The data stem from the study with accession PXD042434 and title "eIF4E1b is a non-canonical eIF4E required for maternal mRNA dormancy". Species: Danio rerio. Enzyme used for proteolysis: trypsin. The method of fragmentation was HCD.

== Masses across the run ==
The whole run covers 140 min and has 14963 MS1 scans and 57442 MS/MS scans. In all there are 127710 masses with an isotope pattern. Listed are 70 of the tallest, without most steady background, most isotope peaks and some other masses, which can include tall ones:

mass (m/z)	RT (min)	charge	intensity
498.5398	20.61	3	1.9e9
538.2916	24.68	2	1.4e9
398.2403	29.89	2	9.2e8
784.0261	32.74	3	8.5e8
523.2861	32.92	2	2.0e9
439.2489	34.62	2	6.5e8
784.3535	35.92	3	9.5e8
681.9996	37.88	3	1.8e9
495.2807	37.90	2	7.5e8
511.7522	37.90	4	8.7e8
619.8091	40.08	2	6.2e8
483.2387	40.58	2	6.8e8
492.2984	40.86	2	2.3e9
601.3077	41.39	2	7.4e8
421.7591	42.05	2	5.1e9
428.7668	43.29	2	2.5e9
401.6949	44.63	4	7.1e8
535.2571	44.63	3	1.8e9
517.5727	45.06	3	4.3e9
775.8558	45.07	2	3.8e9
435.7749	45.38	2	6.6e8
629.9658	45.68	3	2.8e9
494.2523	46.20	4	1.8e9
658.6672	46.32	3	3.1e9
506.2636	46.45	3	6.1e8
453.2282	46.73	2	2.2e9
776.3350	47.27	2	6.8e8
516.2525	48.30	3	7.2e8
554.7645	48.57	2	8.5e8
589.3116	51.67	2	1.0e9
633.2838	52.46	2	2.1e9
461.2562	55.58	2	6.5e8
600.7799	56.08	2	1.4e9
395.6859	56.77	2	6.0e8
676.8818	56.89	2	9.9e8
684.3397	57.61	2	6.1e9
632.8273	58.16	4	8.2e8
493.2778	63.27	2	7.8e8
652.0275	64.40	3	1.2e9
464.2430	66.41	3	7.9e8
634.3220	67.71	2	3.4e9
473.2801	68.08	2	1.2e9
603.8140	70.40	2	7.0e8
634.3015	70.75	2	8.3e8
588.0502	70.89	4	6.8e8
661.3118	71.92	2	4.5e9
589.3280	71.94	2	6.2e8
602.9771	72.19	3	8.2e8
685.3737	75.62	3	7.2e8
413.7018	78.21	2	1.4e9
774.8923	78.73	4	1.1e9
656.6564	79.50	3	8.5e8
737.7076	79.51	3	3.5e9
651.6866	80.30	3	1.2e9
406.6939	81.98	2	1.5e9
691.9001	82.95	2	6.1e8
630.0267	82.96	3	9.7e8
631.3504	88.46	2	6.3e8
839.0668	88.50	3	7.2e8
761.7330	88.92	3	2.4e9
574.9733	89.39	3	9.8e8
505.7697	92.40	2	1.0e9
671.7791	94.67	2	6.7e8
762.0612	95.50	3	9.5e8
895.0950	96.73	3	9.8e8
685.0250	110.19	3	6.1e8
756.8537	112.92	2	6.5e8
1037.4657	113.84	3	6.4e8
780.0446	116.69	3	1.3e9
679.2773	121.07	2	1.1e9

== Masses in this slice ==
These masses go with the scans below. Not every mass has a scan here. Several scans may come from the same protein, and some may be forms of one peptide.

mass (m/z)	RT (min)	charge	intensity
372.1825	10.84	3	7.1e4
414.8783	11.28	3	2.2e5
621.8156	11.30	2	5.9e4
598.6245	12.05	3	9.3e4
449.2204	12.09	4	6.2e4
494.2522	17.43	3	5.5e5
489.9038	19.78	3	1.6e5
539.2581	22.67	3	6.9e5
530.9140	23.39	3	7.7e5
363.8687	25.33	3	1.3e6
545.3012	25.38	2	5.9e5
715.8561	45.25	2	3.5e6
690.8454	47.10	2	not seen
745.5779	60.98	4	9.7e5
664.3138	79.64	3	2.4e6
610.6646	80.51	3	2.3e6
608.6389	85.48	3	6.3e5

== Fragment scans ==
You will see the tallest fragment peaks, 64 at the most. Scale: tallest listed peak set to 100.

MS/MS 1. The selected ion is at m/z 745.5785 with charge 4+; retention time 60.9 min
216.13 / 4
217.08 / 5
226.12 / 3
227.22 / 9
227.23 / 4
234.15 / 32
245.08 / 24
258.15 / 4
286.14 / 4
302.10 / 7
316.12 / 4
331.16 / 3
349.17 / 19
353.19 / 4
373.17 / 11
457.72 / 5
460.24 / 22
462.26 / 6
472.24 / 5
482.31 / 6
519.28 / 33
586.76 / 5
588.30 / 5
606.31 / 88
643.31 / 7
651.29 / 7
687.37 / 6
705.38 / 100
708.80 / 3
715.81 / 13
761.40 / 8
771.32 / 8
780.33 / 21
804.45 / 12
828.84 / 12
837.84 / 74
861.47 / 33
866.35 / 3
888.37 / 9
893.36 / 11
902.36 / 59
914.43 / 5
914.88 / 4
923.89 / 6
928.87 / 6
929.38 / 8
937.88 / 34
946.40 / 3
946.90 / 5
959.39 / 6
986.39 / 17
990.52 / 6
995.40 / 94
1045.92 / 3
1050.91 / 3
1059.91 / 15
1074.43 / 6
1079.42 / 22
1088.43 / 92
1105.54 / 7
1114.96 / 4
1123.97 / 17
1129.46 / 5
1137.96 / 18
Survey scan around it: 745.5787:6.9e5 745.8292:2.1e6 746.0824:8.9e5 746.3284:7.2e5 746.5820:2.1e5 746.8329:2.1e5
Proposed peptide: EELRDRDEEEEEDEADEGVVSGLDSK [99%]
Source protein: Periodic tryptophan protein 1 homolog (pwp1, Q7ZWE1)
Peak identities: 216.13 (y2-H2O) | 217.08 (int DE-CO) | 234.15 (y2) | 245.08 (int DE) | 258.15 (int SGL) | 286.14 (int EGV) | 302.10 (int DEG) | 316.12 (int DEA) | 331.16 (y3-H2O) | 349.17 (y3) | 353.19 (y7^2) | 373.17 (int SGLD) | 457.72 (b7^2) | 462.26 (y4) | 519.28 (y5) | 586.76 (b9^2) | 588.30 (y6-H2O) | 606.31 (y6) | 643.31 (b5) | 651.29 (b10^2) | 687.37 (y7-H2O) | 705.38 (y7) | 715.81 (b11^2) | 771.32 (b12-H2O^2) | 780.33 (b12^2) | 804.45 (y8) | 828.84 (b13-H2O^2) | 837.84 (b13^2) | 861.47 (y9) | 893.36 (b14-H2O^2) | 902.36 (b14^2) | 914.43 (b7) | 928.87 (b15-H2O^2) | 929.38 (b15-NH3^2) | 937.88 (b15^2) | 986.39 (b16-H2O^2) | 990.52 (y10) | 995.40 (b16^2) | 1050.91 (b17-H2O^2) | 1059.91 (b17^2) | 1079.42 (b18-H2O^2) | 1088.43 (b18^2) | 1105.54 (y11) | 1129.46 (b19-NH3^2) | 1137.96 (b19^2)

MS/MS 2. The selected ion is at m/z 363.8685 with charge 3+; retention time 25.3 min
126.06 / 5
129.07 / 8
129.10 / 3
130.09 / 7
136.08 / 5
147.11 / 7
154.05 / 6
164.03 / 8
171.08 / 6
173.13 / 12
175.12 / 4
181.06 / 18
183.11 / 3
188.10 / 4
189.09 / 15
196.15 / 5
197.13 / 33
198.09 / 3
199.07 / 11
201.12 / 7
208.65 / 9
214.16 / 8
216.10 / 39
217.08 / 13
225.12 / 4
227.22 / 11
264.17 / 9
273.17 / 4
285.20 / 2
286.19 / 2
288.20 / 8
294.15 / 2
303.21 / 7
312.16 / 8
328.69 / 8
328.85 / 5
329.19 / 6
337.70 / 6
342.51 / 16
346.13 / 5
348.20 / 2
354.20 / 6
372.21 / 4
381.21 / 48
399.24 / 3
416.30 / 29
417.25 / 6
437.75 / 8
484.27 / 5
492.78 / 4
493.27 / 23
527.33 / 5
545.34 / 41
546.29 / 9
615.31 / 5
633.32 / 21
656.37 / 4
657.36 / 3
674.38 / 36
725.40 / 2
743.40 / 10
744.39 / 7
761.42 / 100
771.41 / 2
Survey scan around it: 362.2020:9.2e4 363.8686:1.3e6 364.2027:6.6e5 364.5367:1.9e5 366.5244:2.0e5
Proposed peptide: SQISEELRK [99%]
Source protein: Ataxin 2-like (atxn2l, F1QA42)
Peak identities: 129.10 (y1-H2O) | 130.09 (y1-NH3) | 147.11 (y1) | 173.13 (int IS-CO) | 183.11 (int IS-H2O) | 188.10 (a2) | 189.09 (int SE-CO) | 198.09 (b2-H2O) | 199.07 (b2-NH3) | 201.12 (int IS) | 208.65 (y3^2) | 216.10 (b2) | 217.08 (int SE) | 264.17 (y4-H2O^2) | 273.17 (y4^2) | 285.20 (y2-H2O) | 286.19 (y2-NH3) | 303.21 (y2) | 312.16 (b3-NH3) | 328.69 (y5-H2O^2) | 337.70 (y5^2) | 346.13 (int SEE) | 372.21 (y6-H2O^2) | 381.21 (y6^2) | 399.24 (int ELR) | 416.30 (y3) | 437.75 (y7^2) | 492.78 (y8-H2O^2) | 493.27 (y8-NH3^2) | 527.33 (y4-H2O) | 545.34 (y4) | 656.37 (y5-H2O) | 657.36 (y5-NH3) | 674.38 (y5) | 743.40 (y6-H2O) | 744.39 (y6-NH3) | 761.42 (y6)

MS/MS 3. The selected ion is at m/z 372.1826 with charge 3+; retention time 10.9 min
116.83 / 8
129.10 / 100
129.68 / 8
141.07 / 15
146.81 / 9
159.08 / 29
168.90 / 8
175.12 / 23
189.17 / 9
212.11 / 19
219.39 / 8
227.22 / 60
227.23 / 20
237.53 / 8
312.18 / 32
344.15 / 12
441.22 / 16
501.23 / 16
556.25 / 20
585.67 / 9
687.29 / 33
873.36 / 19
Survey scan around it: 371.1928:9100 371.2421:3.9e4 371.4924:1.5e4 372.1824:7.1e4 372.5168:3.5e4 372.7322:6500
Proposed peptide: LKGEMDEHR [99%]
Source protein: non-specific serine/threonine protein kinase (taok1a, X1WGA8)
Peak identities: 175.12 (y1) | 212.11 (y3-H2O^2) | 312.18 (y2) | 344.15 (y5^2) | 441.22 (y3) | 501.23 (y8^2) | 556.25 (y4) | 687.29 (y5) | 873.36 (y7)

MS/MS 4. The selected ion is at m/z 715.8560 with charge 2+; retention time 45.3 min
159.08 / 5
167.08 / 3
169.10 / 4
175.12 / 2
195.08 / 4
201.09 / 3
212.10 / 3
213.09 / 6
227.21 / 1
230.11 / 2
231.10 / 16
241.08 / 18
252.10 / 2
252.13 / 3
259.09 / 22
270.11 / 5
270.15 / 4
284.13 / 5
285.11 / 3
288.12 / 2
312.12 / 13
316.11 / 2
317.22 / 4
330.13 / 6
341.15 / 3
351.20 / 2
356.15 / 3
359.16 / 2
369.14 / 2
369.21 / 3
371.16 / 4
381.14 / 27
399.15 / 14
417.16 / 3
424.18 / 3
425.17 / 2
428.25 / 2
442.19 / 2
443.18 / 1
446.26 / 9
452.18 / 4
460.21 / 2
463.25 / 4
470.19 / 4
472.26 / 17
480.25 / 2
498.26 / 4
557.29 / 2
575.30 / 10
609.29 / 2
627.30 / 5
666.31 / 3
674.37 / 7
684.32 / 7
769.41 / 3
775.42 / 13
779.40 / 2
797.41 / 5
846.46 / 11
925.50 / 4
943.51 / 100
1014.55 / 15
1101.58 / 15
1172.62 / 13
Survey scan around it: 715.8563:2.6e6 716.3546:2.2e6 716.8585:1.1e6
Proposed peptide: EEASAPATVEEGIK [99%]
Source protein: Periodic tryptophan protein 1 homolog (pwp1, Q7ZWE1)
Peak identities: 159.08 (int AS) | 169.10 (int AP) | 201.09 (int EA) | 212.10 (int ASA-H2O) | 230.11 (int ASA) | 231.10 (a2) | 241.08 (b2-H2O) | 252.13 (int PAT-H2O) | 259.09 (b2) | 270.11 (int EAS-H2O) | 270.15 (int PAT) | 288.12 (int EAS) | 312.12 (b3-H2O) | 316.11 (int EEG) | 317.22 (y3) | 330.13 (b3) | 359.16 (int EASA) | 369.21 (int PATV) | 399.15 (b4-H2O) | 417.16 (b4) | 428.25 (y4-H2O) | 446.26 (y4) | 463.25 (y9-H2O^2) | 470.19 (b5-H2O) | 472.26 (y9^2) | 498.26 (int PATVE) | 557.29 (y5-H2O) | 575.30 (y5) | 627.30 (int PATVEE) | 674.37 (y6) | 775.42 (y7) | 846.46 (y8) | 925.50 (y9-H2O) | 943.51 (y9) | 1014.55 (y10) | 1101.58 (y11) | 1172.62 (y12)

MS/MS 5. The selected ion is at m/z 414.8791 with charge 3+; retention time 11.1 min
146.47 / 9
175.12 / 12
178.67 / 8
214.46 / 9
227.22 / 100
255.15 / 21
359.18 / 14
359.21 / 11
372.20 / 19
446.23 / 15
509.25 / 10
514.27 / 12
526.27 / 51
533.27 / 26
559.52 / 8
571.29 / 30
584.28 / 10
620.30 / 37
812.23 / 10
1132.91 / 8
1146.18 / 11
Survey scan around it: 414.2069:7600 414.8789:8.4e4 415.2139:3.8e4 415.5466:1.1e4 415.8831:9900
Proposed peptide: TNRPGPSSSSPR [99%]
Source protein: Ataxin 2-like (atxn2l, F1QA42)
Peak identities: 175.12 (y1) | 255.15 (y2-NH3) | 359.18 (y7^2) | 359.21 (y3) | 372.20 (b3) | 446.23 (y4) | 509.25 (b5-NH3) | 514.27 (y10^2) | 526.27 (b5) | 533.27 (y5) | 571.29 (y11^2) | 620.30 (y6)

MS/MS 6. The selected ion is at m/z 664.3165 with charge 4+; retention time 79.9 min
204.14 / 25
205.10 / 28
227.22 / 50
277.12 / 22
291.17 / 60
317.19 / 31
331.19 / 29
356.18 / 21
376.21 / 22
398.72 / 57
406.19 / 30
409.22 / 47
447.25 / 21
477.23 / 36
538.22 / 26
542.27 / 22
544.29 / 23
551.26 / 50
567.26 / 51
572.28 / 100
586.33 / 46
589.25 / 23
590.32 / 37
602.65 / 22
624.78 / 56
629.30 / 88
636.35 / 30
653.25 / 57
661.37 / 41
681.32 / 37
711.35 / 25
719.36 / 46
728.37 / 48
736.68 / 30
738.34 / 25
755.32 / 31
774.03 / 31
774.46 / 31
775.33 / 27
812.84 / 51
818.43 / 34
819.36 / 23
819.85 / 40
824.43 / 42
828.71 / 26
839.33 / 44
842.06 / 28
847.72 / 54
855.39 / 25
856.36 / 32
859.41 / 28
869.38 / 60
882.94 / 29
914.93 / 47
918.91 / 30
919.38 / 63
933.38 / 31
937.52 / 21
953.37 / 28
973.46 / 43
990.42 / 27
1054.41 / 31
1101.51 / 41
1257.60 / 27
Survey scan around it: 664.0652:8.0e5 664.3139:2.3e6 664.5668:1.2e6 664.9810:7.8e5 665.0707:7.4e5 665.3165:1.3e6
Proposed peptide: not identified

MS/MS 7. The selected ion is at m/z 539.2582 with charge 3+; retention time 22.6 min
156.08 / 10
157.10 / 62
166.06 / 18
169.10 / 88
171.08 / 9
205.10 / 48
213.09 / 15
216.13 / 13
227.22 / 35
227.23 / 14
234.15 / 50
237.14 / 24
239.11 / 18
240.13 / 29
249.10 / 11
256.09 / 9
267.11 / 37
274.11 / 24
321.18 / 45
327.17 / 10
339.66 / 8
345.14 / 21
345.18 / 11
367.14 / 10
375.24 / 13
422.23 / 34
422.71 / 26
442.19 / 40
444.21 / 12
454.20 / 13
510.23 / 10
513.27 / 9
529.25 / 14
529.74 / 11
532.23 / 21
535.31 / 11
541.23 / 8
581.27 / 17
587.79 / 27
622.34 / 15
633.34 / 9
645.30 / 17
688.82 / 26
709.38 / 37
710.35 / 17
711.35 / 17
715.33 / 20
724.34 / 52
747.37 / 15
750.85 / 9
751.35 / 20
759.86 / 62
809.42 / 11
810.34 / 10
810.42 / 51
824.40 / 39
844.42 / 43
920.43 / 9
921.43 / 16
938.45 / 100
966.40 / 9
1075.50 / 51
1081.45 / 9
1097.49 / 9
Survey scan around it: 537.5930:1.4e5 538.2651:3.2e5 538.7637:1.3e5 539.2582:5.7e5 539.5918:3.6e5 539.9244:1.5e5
Proposed peptide: PAASDVHNDSSLTSSK [99%]
Source protein: Cullin-4B (cul4b, F8W428)
Peak identities: 169.10 (b2) | 216.13 (y2-H2O) | 234.15 (y2) | 237.14 (int VH) | 240.13 (b3) | 256.09 (int ASD-H2O) | 274.11 (int ASD) | 321.18 (y3) | 327.17 (b4) | 339.66 (b7^2) | 345.14 (int AASD) | 367.14 (int HND) | 422.23 (y4) | 442.19 (b5) | 454.20 (b9^2) | 529.25 (y10-H2O^2) | 529.74 (y10-NH3^2) | 532.23 (b11-H2O^2) | 535.31 (y5) | 541.23 (b11^2) | 587.79 (y11^2) | 622.34 (y6) | 645.30 (y12^2) | 688.82 (y13^2) | 709.38 (y7) | 715.33 (y14-H2O^2) | 724.34 (y14^2) | 750.85 (y15-H2O^2) | 751.35 (y15-NH3^2) | 759.86 (y15^2) | 824.40 (y8) | 920.43 (y9-H2O) | 938.45 (y9) | 1075.50 (y10) | 1081.45 (b11)

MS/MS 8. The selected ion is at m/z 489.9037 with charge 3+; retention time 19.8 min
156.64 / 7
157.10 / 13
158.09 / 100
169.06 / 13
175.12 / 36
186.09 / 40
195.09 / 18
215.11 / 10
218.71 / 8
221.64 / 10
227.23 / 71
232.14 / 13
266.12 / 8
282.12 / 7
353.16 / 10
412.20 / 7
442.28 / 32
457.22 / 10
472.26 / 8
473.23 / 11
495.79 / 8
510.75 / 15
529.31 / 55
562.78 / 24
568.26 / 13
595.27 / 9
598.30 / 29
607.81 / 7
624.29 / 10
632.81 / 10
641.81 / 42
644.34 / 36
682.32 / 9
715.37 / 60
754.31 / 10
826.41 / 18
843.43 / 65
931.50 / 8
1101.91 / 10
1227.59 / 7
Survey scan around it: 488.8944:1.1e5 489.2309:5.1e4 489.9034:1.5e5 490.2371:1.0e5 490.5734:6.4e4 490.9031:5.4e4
Proposed peptide: NASASGHQADSPLGR [99%]
Source protein: FERM, ARHGEF and pleckstrin domain-containing protein 1 (farp1, A0A8M6Z6P5)
Peak identities: 158.09 (a2) | 169.06 (b2-NH3) | 175.12 (y1) | 186.09 (b2) | 195.09 (int GH) | 215.11 (y2-NH3) | 221.64 (y4^2) | 232.14 (y2) | 266.12 (int HQ) | 282.12 (int SGH) | 353.16 (int ASGH) | 442.28 (y4) | 529.31 (y5) | 562.78 (y11^2) | 598.30 (y12^2) | 632.81 (y13-H2O^2) | 641.81 (y13^2) | 644.34 (y6) | 715.37 (y7) | 826.41 (y8-NH3) | 843.43 (y8)

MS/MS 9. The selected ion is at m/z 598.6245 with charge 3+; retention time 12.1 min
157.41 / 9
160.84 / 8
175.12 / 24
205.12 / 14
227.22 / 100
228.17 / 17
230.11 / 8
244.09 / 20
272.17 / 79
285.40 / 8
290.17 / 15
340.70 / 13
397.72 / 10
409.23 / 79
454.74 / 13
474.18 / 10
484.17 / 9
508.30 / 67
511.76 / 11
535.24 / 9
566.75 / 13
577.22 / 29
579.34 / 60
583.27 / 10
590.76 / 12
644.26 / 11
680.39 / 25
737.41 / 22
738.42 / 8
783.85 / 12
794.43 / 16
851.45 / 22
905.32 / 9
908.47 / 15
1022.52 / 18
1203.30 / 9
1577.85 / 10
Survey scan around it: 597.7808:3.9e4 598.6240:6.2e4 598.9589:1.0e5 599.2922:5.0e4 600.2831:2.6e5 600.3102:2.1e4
Proposed peptide: VKNEEGDGGGGGGTAVHPR [99%]
Source protein: Ataxin 2-like (atxn2l, F1QA42)
Peak identities: 175.12 (y1) | 205.12 (y3^2) | 228.17 (b2) | 230.11 (int GTA) | 244.09 (int NE) | 272.17 (y2) | 290.17 (y5^2) | 340.70 (y6^2) | 397.72 (y8^2) | 409.23 (y3) | 454.74 (y10^2) | 508.30 (y4) | 511.76 (y12^2) | 579.34 (y5) | 583.27 (b5-NH3) | 680.39 (y6) | 737.41 (y7) | 783.85 (y17^2) | 794.43 (y8) | 851.45 (y9) | 908.47 (y10) | 1022.52 (y12)

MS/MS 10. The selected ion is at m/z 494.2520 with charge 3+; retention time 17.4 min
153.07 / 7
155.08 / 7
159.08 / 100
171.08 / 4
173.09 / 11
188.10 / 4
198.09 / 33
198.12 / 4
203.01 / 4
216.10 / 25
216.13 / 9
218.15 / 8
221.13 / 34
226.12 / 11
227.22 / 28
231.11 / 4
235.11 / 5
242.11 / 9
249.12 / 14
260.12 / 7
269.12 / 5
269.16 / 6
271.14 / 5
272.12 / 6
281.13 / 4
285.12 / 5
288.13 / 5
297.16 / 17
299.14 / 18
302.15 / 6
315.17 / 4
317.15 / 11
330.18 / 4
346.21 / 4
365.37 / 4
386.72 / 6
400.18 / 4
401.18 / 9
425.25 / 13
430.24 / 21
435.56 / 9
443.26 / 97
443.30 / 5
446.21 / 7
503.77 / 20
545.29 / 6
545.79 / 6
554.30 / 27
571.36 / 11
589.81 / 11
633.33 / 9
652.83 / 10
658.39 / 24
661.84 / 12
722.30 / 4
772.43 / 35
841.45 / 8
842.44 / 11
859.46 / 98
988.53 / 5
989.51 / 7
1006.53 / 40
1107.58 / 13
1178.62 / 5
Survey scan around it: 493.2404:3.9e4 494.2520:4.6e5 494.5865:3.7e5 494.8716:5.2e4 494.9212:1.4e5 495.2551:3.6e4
Proposed peptide: SAGSATFSNSKPGAAK [99%]
Source protein: Cullin-4B (cul4b, F8W428)
Peak identities: 155.08 (int PG) | 159.08 (b2) | 173.09 (int AT) | 188.10 (a3) | 198.09 (b3-H2O) | 198.12 (int SK-H2O) | 216.10 (b3) | 216.13 (int SK) | 218.15 (y2) | 221.13 (int TF-CO) | 226.12 (int PGA) | 231.11 (int TF-H2O) | 235.11 (int FS) | 242.11 (int SAT-H2O) | 249.12 (int TF) | 260.12 (int SAT) | 285.12 (b4-H2O) | 297.16 (int PGAA) | 317.15 (int GSAT) | 330.18 (int NSK) | 346.21 (y4) | 386.72 (y8^2) | 430.24 (y9^2) | 443.26 (y5) | 503.77 (y10^2) | 545.29 (y11-H2O^2) | 545.79 (y11-NH3^2) | 554.30 (y11^2) | 571.36 (y6) | 589.81 (y12^2) | 633.33 (y13^2) | 652.83 (y14-H2O^2) | 658.39 (y7) | 661.84 (y14^2) | 772.43 (y8) | 841.45 (y9-H2O) | 842.44 (y9-NH3) | 859.46 (y9) | 989.51 (y10-NH3) | 1006.53 (y10) | 1107.58 (y11) | 1178.62 (y12)

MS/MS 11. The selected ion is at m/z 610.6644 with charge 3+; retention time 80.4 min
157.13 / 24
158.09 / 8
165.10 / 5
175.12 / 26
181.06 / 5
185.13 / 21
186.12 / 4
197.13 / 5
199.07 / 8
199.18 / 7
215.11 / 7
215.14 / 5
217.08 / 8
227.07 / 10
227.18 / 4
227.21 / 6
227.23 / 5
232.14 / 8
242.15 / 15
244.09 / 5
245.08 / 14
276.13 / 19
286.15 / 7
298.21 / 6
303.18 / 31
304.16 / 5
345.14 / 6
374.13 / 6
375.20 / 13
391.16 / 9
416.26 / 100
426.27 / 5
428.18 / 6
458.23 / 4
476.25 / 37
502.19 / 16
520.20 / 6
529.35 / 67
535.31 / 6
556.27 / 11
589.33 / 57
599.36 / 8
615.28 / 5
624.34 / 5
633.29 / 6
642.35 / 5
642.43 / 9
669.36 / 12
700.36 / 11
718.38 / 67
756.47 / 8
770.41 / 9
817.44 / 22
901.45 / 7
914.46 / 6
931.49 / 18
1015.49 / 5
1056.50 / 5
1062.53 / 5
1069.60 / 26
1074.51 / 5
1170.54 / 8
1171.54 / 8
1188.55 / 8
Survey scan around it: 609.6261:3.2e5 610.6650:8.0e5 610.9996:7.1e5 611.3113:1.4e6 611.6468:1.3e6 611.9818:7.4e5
Proposed peptide: EDFQIKPTDNLILAGR [99%]
Source protein: Periodic tryptophan protein 1 homolog (pwp1, Q7ZWE1)
Peak identities: 158.09 (y1-NH3) | 175.12 (y1) | 199.18 (int LI-CO) | 215.11 (y2-NH3) | 217.08 (a2) | 227.07 (b2-H2O) | 227.18 (int LI) | 232.14 (y2) | 242.15 (int QI) | 245.08 (b2) | 276.13 (int FQ) | 286.15 (y3-NH3) | 303.18 (y3) | 374.13 (b3-H2O) | 391.16 (int DFQ) | 416.26 (y4) | 428.18 (int PTDN) | 502.19 (b4-H2O) | 520.20 (b4) | 529.35 (y5) | 535.31 (y10^2) | 599.36 (y11^2) | 615.28 (b5-H2O) | 633.29 (b5) | 642.43 (y6) | 756.47 (y7) | 1056.50 (b9-H2O) | 1069.60 (y10) | 1074.51 (b9) | 1170.54 (b10-H2O) | 1171.54 (b10-NH3) | 1188.55 (b10)
Probable co-eluting peptide: ALLQTDQMNVELTAER (3+), giving 185.13 (b2) | 298.21 (b3) | 304.16 (y2) | 375.20 (y3) | 426.27 (b4) | 476.25 (y4) | 589.33 (y5) | 642.35 (b6) | 718.38 (y6) | 770.41 (b7) | 817.44 (y7) | 901.45 (b8) | 931.49 (y8) | 1015.49 (b9) | 1062.53 (y9)

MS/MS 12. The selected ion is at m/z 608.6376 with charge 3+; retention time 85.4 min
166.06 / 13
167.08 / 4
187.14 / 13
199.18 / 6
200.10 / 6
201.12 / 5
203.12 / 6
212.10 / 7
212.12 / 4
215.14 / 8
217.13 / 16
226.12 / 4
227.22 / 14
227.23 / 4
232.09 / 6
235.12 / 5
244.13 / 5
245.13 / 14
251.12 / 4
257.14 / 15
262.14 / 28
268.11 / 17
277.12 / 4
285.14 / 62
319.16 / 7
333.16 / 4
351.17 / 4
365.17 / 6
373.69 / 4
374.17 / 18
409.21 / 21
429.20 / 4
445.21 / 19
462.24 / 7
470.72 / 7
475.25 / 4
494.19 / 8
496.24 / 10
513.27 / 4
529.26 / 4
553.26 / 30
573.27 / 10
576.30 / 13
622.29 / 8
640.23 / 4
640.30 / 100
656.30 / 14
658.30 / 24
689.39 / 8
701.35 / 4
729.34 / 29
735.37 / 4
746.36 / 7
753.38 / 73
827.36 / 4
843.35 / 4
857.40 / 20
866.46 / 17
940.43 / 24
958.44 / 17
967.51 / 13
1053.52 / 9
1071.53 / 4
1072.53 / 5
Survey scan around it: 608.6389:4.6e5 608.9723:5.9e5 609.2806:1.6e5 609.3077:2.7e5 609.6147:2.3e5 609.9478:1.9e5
Proposed peptide: FHPFEAQTLISGSFDK [99%]
Source protein: Periodic tryptophan protein 1 homolog (pwp1, Q7ZWE1)
Peak identities: 187.14 (int TL-CO) | 200.10 (int AQ) | 201.12 (int IS) | 215.14 (int TL) | 217.13 (int PF-CO) | 232.09 (int SGS) | 235.12 (int HP) | 244.13 (y2-H2O) | 245.13 (int PF) | 257.14 (a2) | 262.14 (y2) | 277.12 (int FE) | 285.14 (b2) | 365.17 (b6^2) | 374.17 (int PFE) | 409.21 (y3) | 429.20 (b7^2) | 445.21 (int PFEA) | 470.72 (b8-H2O^2) | 475.25 (y9-H2O^2) | 496.24 (y4) | 529.26 (b4) | 553.26 (y5) | 573.27 (int PFEAQ) | 622.29 (y6-H2O) | 640.30 (y6) | 658.30 (b5) | 701.35 (a6) | 729.34 (b6) | 735.37 (y7-H2O) | 753.38 (y7) | 857.40 (b7) | 866.46 (y8) | 940.43 (b8-H2O) | 958.44 (b8) | 967.51 (y9) | 1053.52 (b9-H2O) | 1071.53 (b9) | 1072.53 (b9 M+1)

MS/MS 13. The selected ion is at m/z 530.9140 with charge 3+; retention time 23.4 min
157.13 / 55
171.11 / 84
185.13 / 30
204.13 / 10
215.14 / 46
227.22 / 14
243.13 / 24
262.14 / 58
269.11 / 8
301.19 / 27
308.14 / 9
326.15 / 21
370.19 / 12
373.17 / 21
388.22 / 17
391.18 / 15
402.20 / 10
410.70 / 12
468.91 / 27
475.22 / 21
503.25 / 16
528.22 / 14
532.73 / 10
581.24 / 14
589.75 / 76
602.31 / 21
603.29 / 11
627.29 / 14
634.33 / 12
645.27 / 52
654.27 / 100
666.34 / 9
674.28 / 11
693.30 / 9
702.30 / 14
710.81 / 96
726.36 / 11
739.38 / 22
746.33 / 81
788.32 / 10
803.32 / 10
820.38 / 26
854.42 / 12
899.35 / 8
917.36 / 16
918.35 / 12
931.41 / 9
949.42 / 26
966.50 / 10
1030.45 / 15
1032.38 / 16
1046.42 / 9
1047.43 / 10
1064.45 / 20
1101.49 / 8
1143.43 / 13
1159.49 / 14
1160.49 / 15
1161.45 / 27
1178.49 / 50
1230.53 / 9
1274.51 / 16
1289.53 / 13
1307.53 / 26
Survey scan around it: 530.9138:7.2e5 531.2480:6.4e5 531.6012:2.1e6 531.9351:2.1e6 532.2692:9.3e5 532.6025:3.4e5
Proposed peptide: VALENDEGRTDEDK [99%]
Source protein: Ataxin 2-like (atxn2l, F1QA42)
Peak identities: 157.13 (int AL-CO) | 171.11 (b2) | 185.13 (int AL) | 215.14 (int LE-CO) | 243.13 (int LE) | 262.14 (y2) | 373.17 (y3-H2O) | 391.18 (y3) | 410.70 (y7^2) | 475.22 (y8^2) | 532.73 (y9^2) | 581.24 (y10-NH3^2) | 589.75 (y10^2) | 645.27 (y11-H2O^2) | 654.27 (y11^2) | 702.30 (y12-NH3^2) | 710.81 (y12^2) | 746.33 (y13^2) | 820.38 (y7) | 931.41 (y8-H2O) | 949.42 (y8) | 1047.43 (y9-NH3) | 1064.45 (y9) | 1160.49 (y10-H2O) | 1178.49 (y10) | 1289.53 (y11-H2O) | 1307.53 (y11)

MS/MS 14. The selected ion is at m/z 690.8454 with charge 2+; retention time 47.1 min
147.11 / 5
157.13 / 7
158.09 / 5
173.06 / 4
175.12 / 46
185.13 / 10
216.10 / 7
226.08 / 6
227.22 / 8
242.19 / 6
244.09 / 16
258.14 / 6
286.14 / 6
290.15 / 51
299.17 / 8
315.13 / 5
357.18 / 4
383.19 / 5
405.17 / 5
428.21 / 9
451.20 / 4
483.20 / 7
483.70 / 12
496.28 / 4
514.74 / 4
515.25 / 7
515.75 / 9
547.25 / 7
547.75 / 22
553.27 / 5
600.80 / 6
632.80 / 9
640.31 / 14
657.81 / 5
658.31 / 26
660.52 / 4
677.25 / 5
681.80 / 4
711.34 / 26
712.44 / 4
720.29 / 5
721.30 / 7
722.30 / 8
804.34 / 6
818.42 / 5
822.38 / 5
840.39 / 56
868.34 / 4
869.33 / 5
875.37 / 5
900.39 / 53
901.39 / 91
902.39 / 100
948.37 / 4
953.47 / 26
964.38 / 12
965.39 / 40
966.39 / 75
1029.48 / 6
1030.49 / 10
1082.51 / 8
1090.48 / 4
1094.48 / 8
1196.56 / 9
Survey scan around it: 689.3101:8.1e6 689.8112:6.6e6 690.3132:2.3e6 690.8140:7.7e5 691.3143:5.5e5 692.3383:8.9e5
Proposed peptide: LANEIEASSQYR [99%]
Source protein: Ataxin 2-like (atxn2l, F1QA42)
Peak identities: 157.13 (a2) | 158.09 (y1-NH3) | 175.12 (y1) | 185.13 (b2) | 299.17 (b3) | 315.13 (int ANE) | 357.18 (int NEI) | 428.21 (b4) | 553.27 (y4) | 640.31 (y5) | 711.34 (y6) | 822.38 (y7-H2O) | 840.39 (y7) | 953.47 (y8) | 1082.51 (y9) | 1196.56 (y10)
Probable co-eluting peptide: DGIKPM(+15.99)WEDDR (2+), giving 173.06 (b2) | 286.14 (b3) | 290.15 (y2) | 405.17 (y3) | 720.29 (y5) | 964.38 (y7)

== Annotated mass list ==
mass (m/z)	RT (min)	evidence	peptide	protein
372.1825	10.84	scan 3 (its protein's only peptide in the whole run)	LKGEMDEHR	taok1a (rests on one peptide)
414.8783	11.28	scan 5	TNRPGPSSSSPR	atxn2l
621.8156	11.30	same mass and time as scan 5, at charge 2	TNRPGPSSSSPR	atxn2l
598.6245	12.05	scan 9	VKNEEGDGGGGGGTAVHPR	atxn2l
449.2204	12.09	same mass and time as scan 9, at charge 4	VKNEEGDGGGGGGTAVHPR	atxn2l
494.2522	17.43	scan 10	SAGSATFSNSKPGAAK	cul4b
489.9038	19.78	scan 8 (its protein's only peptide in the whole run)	NASASGHQADSPLGR	farp1 (rests on one peptide)
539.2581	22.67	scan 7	PAASDVHNDSSLTSSK	cul4b
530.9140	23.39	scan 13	VALENDEGRTDEDK	atxn2l
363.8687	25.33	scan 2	SQISEELRK	atxn2l
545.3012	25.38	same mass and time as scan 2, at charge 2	SQISEELRK	atxn2l
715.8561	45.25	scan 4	EEASAPATVEEGIK	pwp1
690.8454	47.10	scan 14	LANEIEASSQYR	atxn2l
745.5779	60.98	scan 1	EELRDRDEEEEEDEADEGVVSGLDSK	pwp1
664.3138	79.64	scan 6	not assigned	-
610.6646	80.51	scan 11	EDFQIKPTDNLILAGR	pwp1
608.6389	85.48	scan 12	FHPFEAQTLISGSFDK	pwp1

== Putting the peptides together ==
- Scans 1, 4, 11 and 12: 4 peptides of Periodic tryptophan protein 1 homolog (pwp1, Q7ZWE1). These scans cover residues 39-78, 138-153 and 305-320 of its 490 residues.
- Scans 2, 5, 9, 13 and 14: 5 peptides of Ataxin 2-like (atxn2l, F1QA42). These scans cover residues 107-125, 248-259, 262-275, 339-350 and 516-524 of its 1004 residues.
- Scans 7 and 10: 2 peptides of Cullin-4B (cul4b, F8W428). These scans cover residues 20-35 and 131-146 of its 864 residues.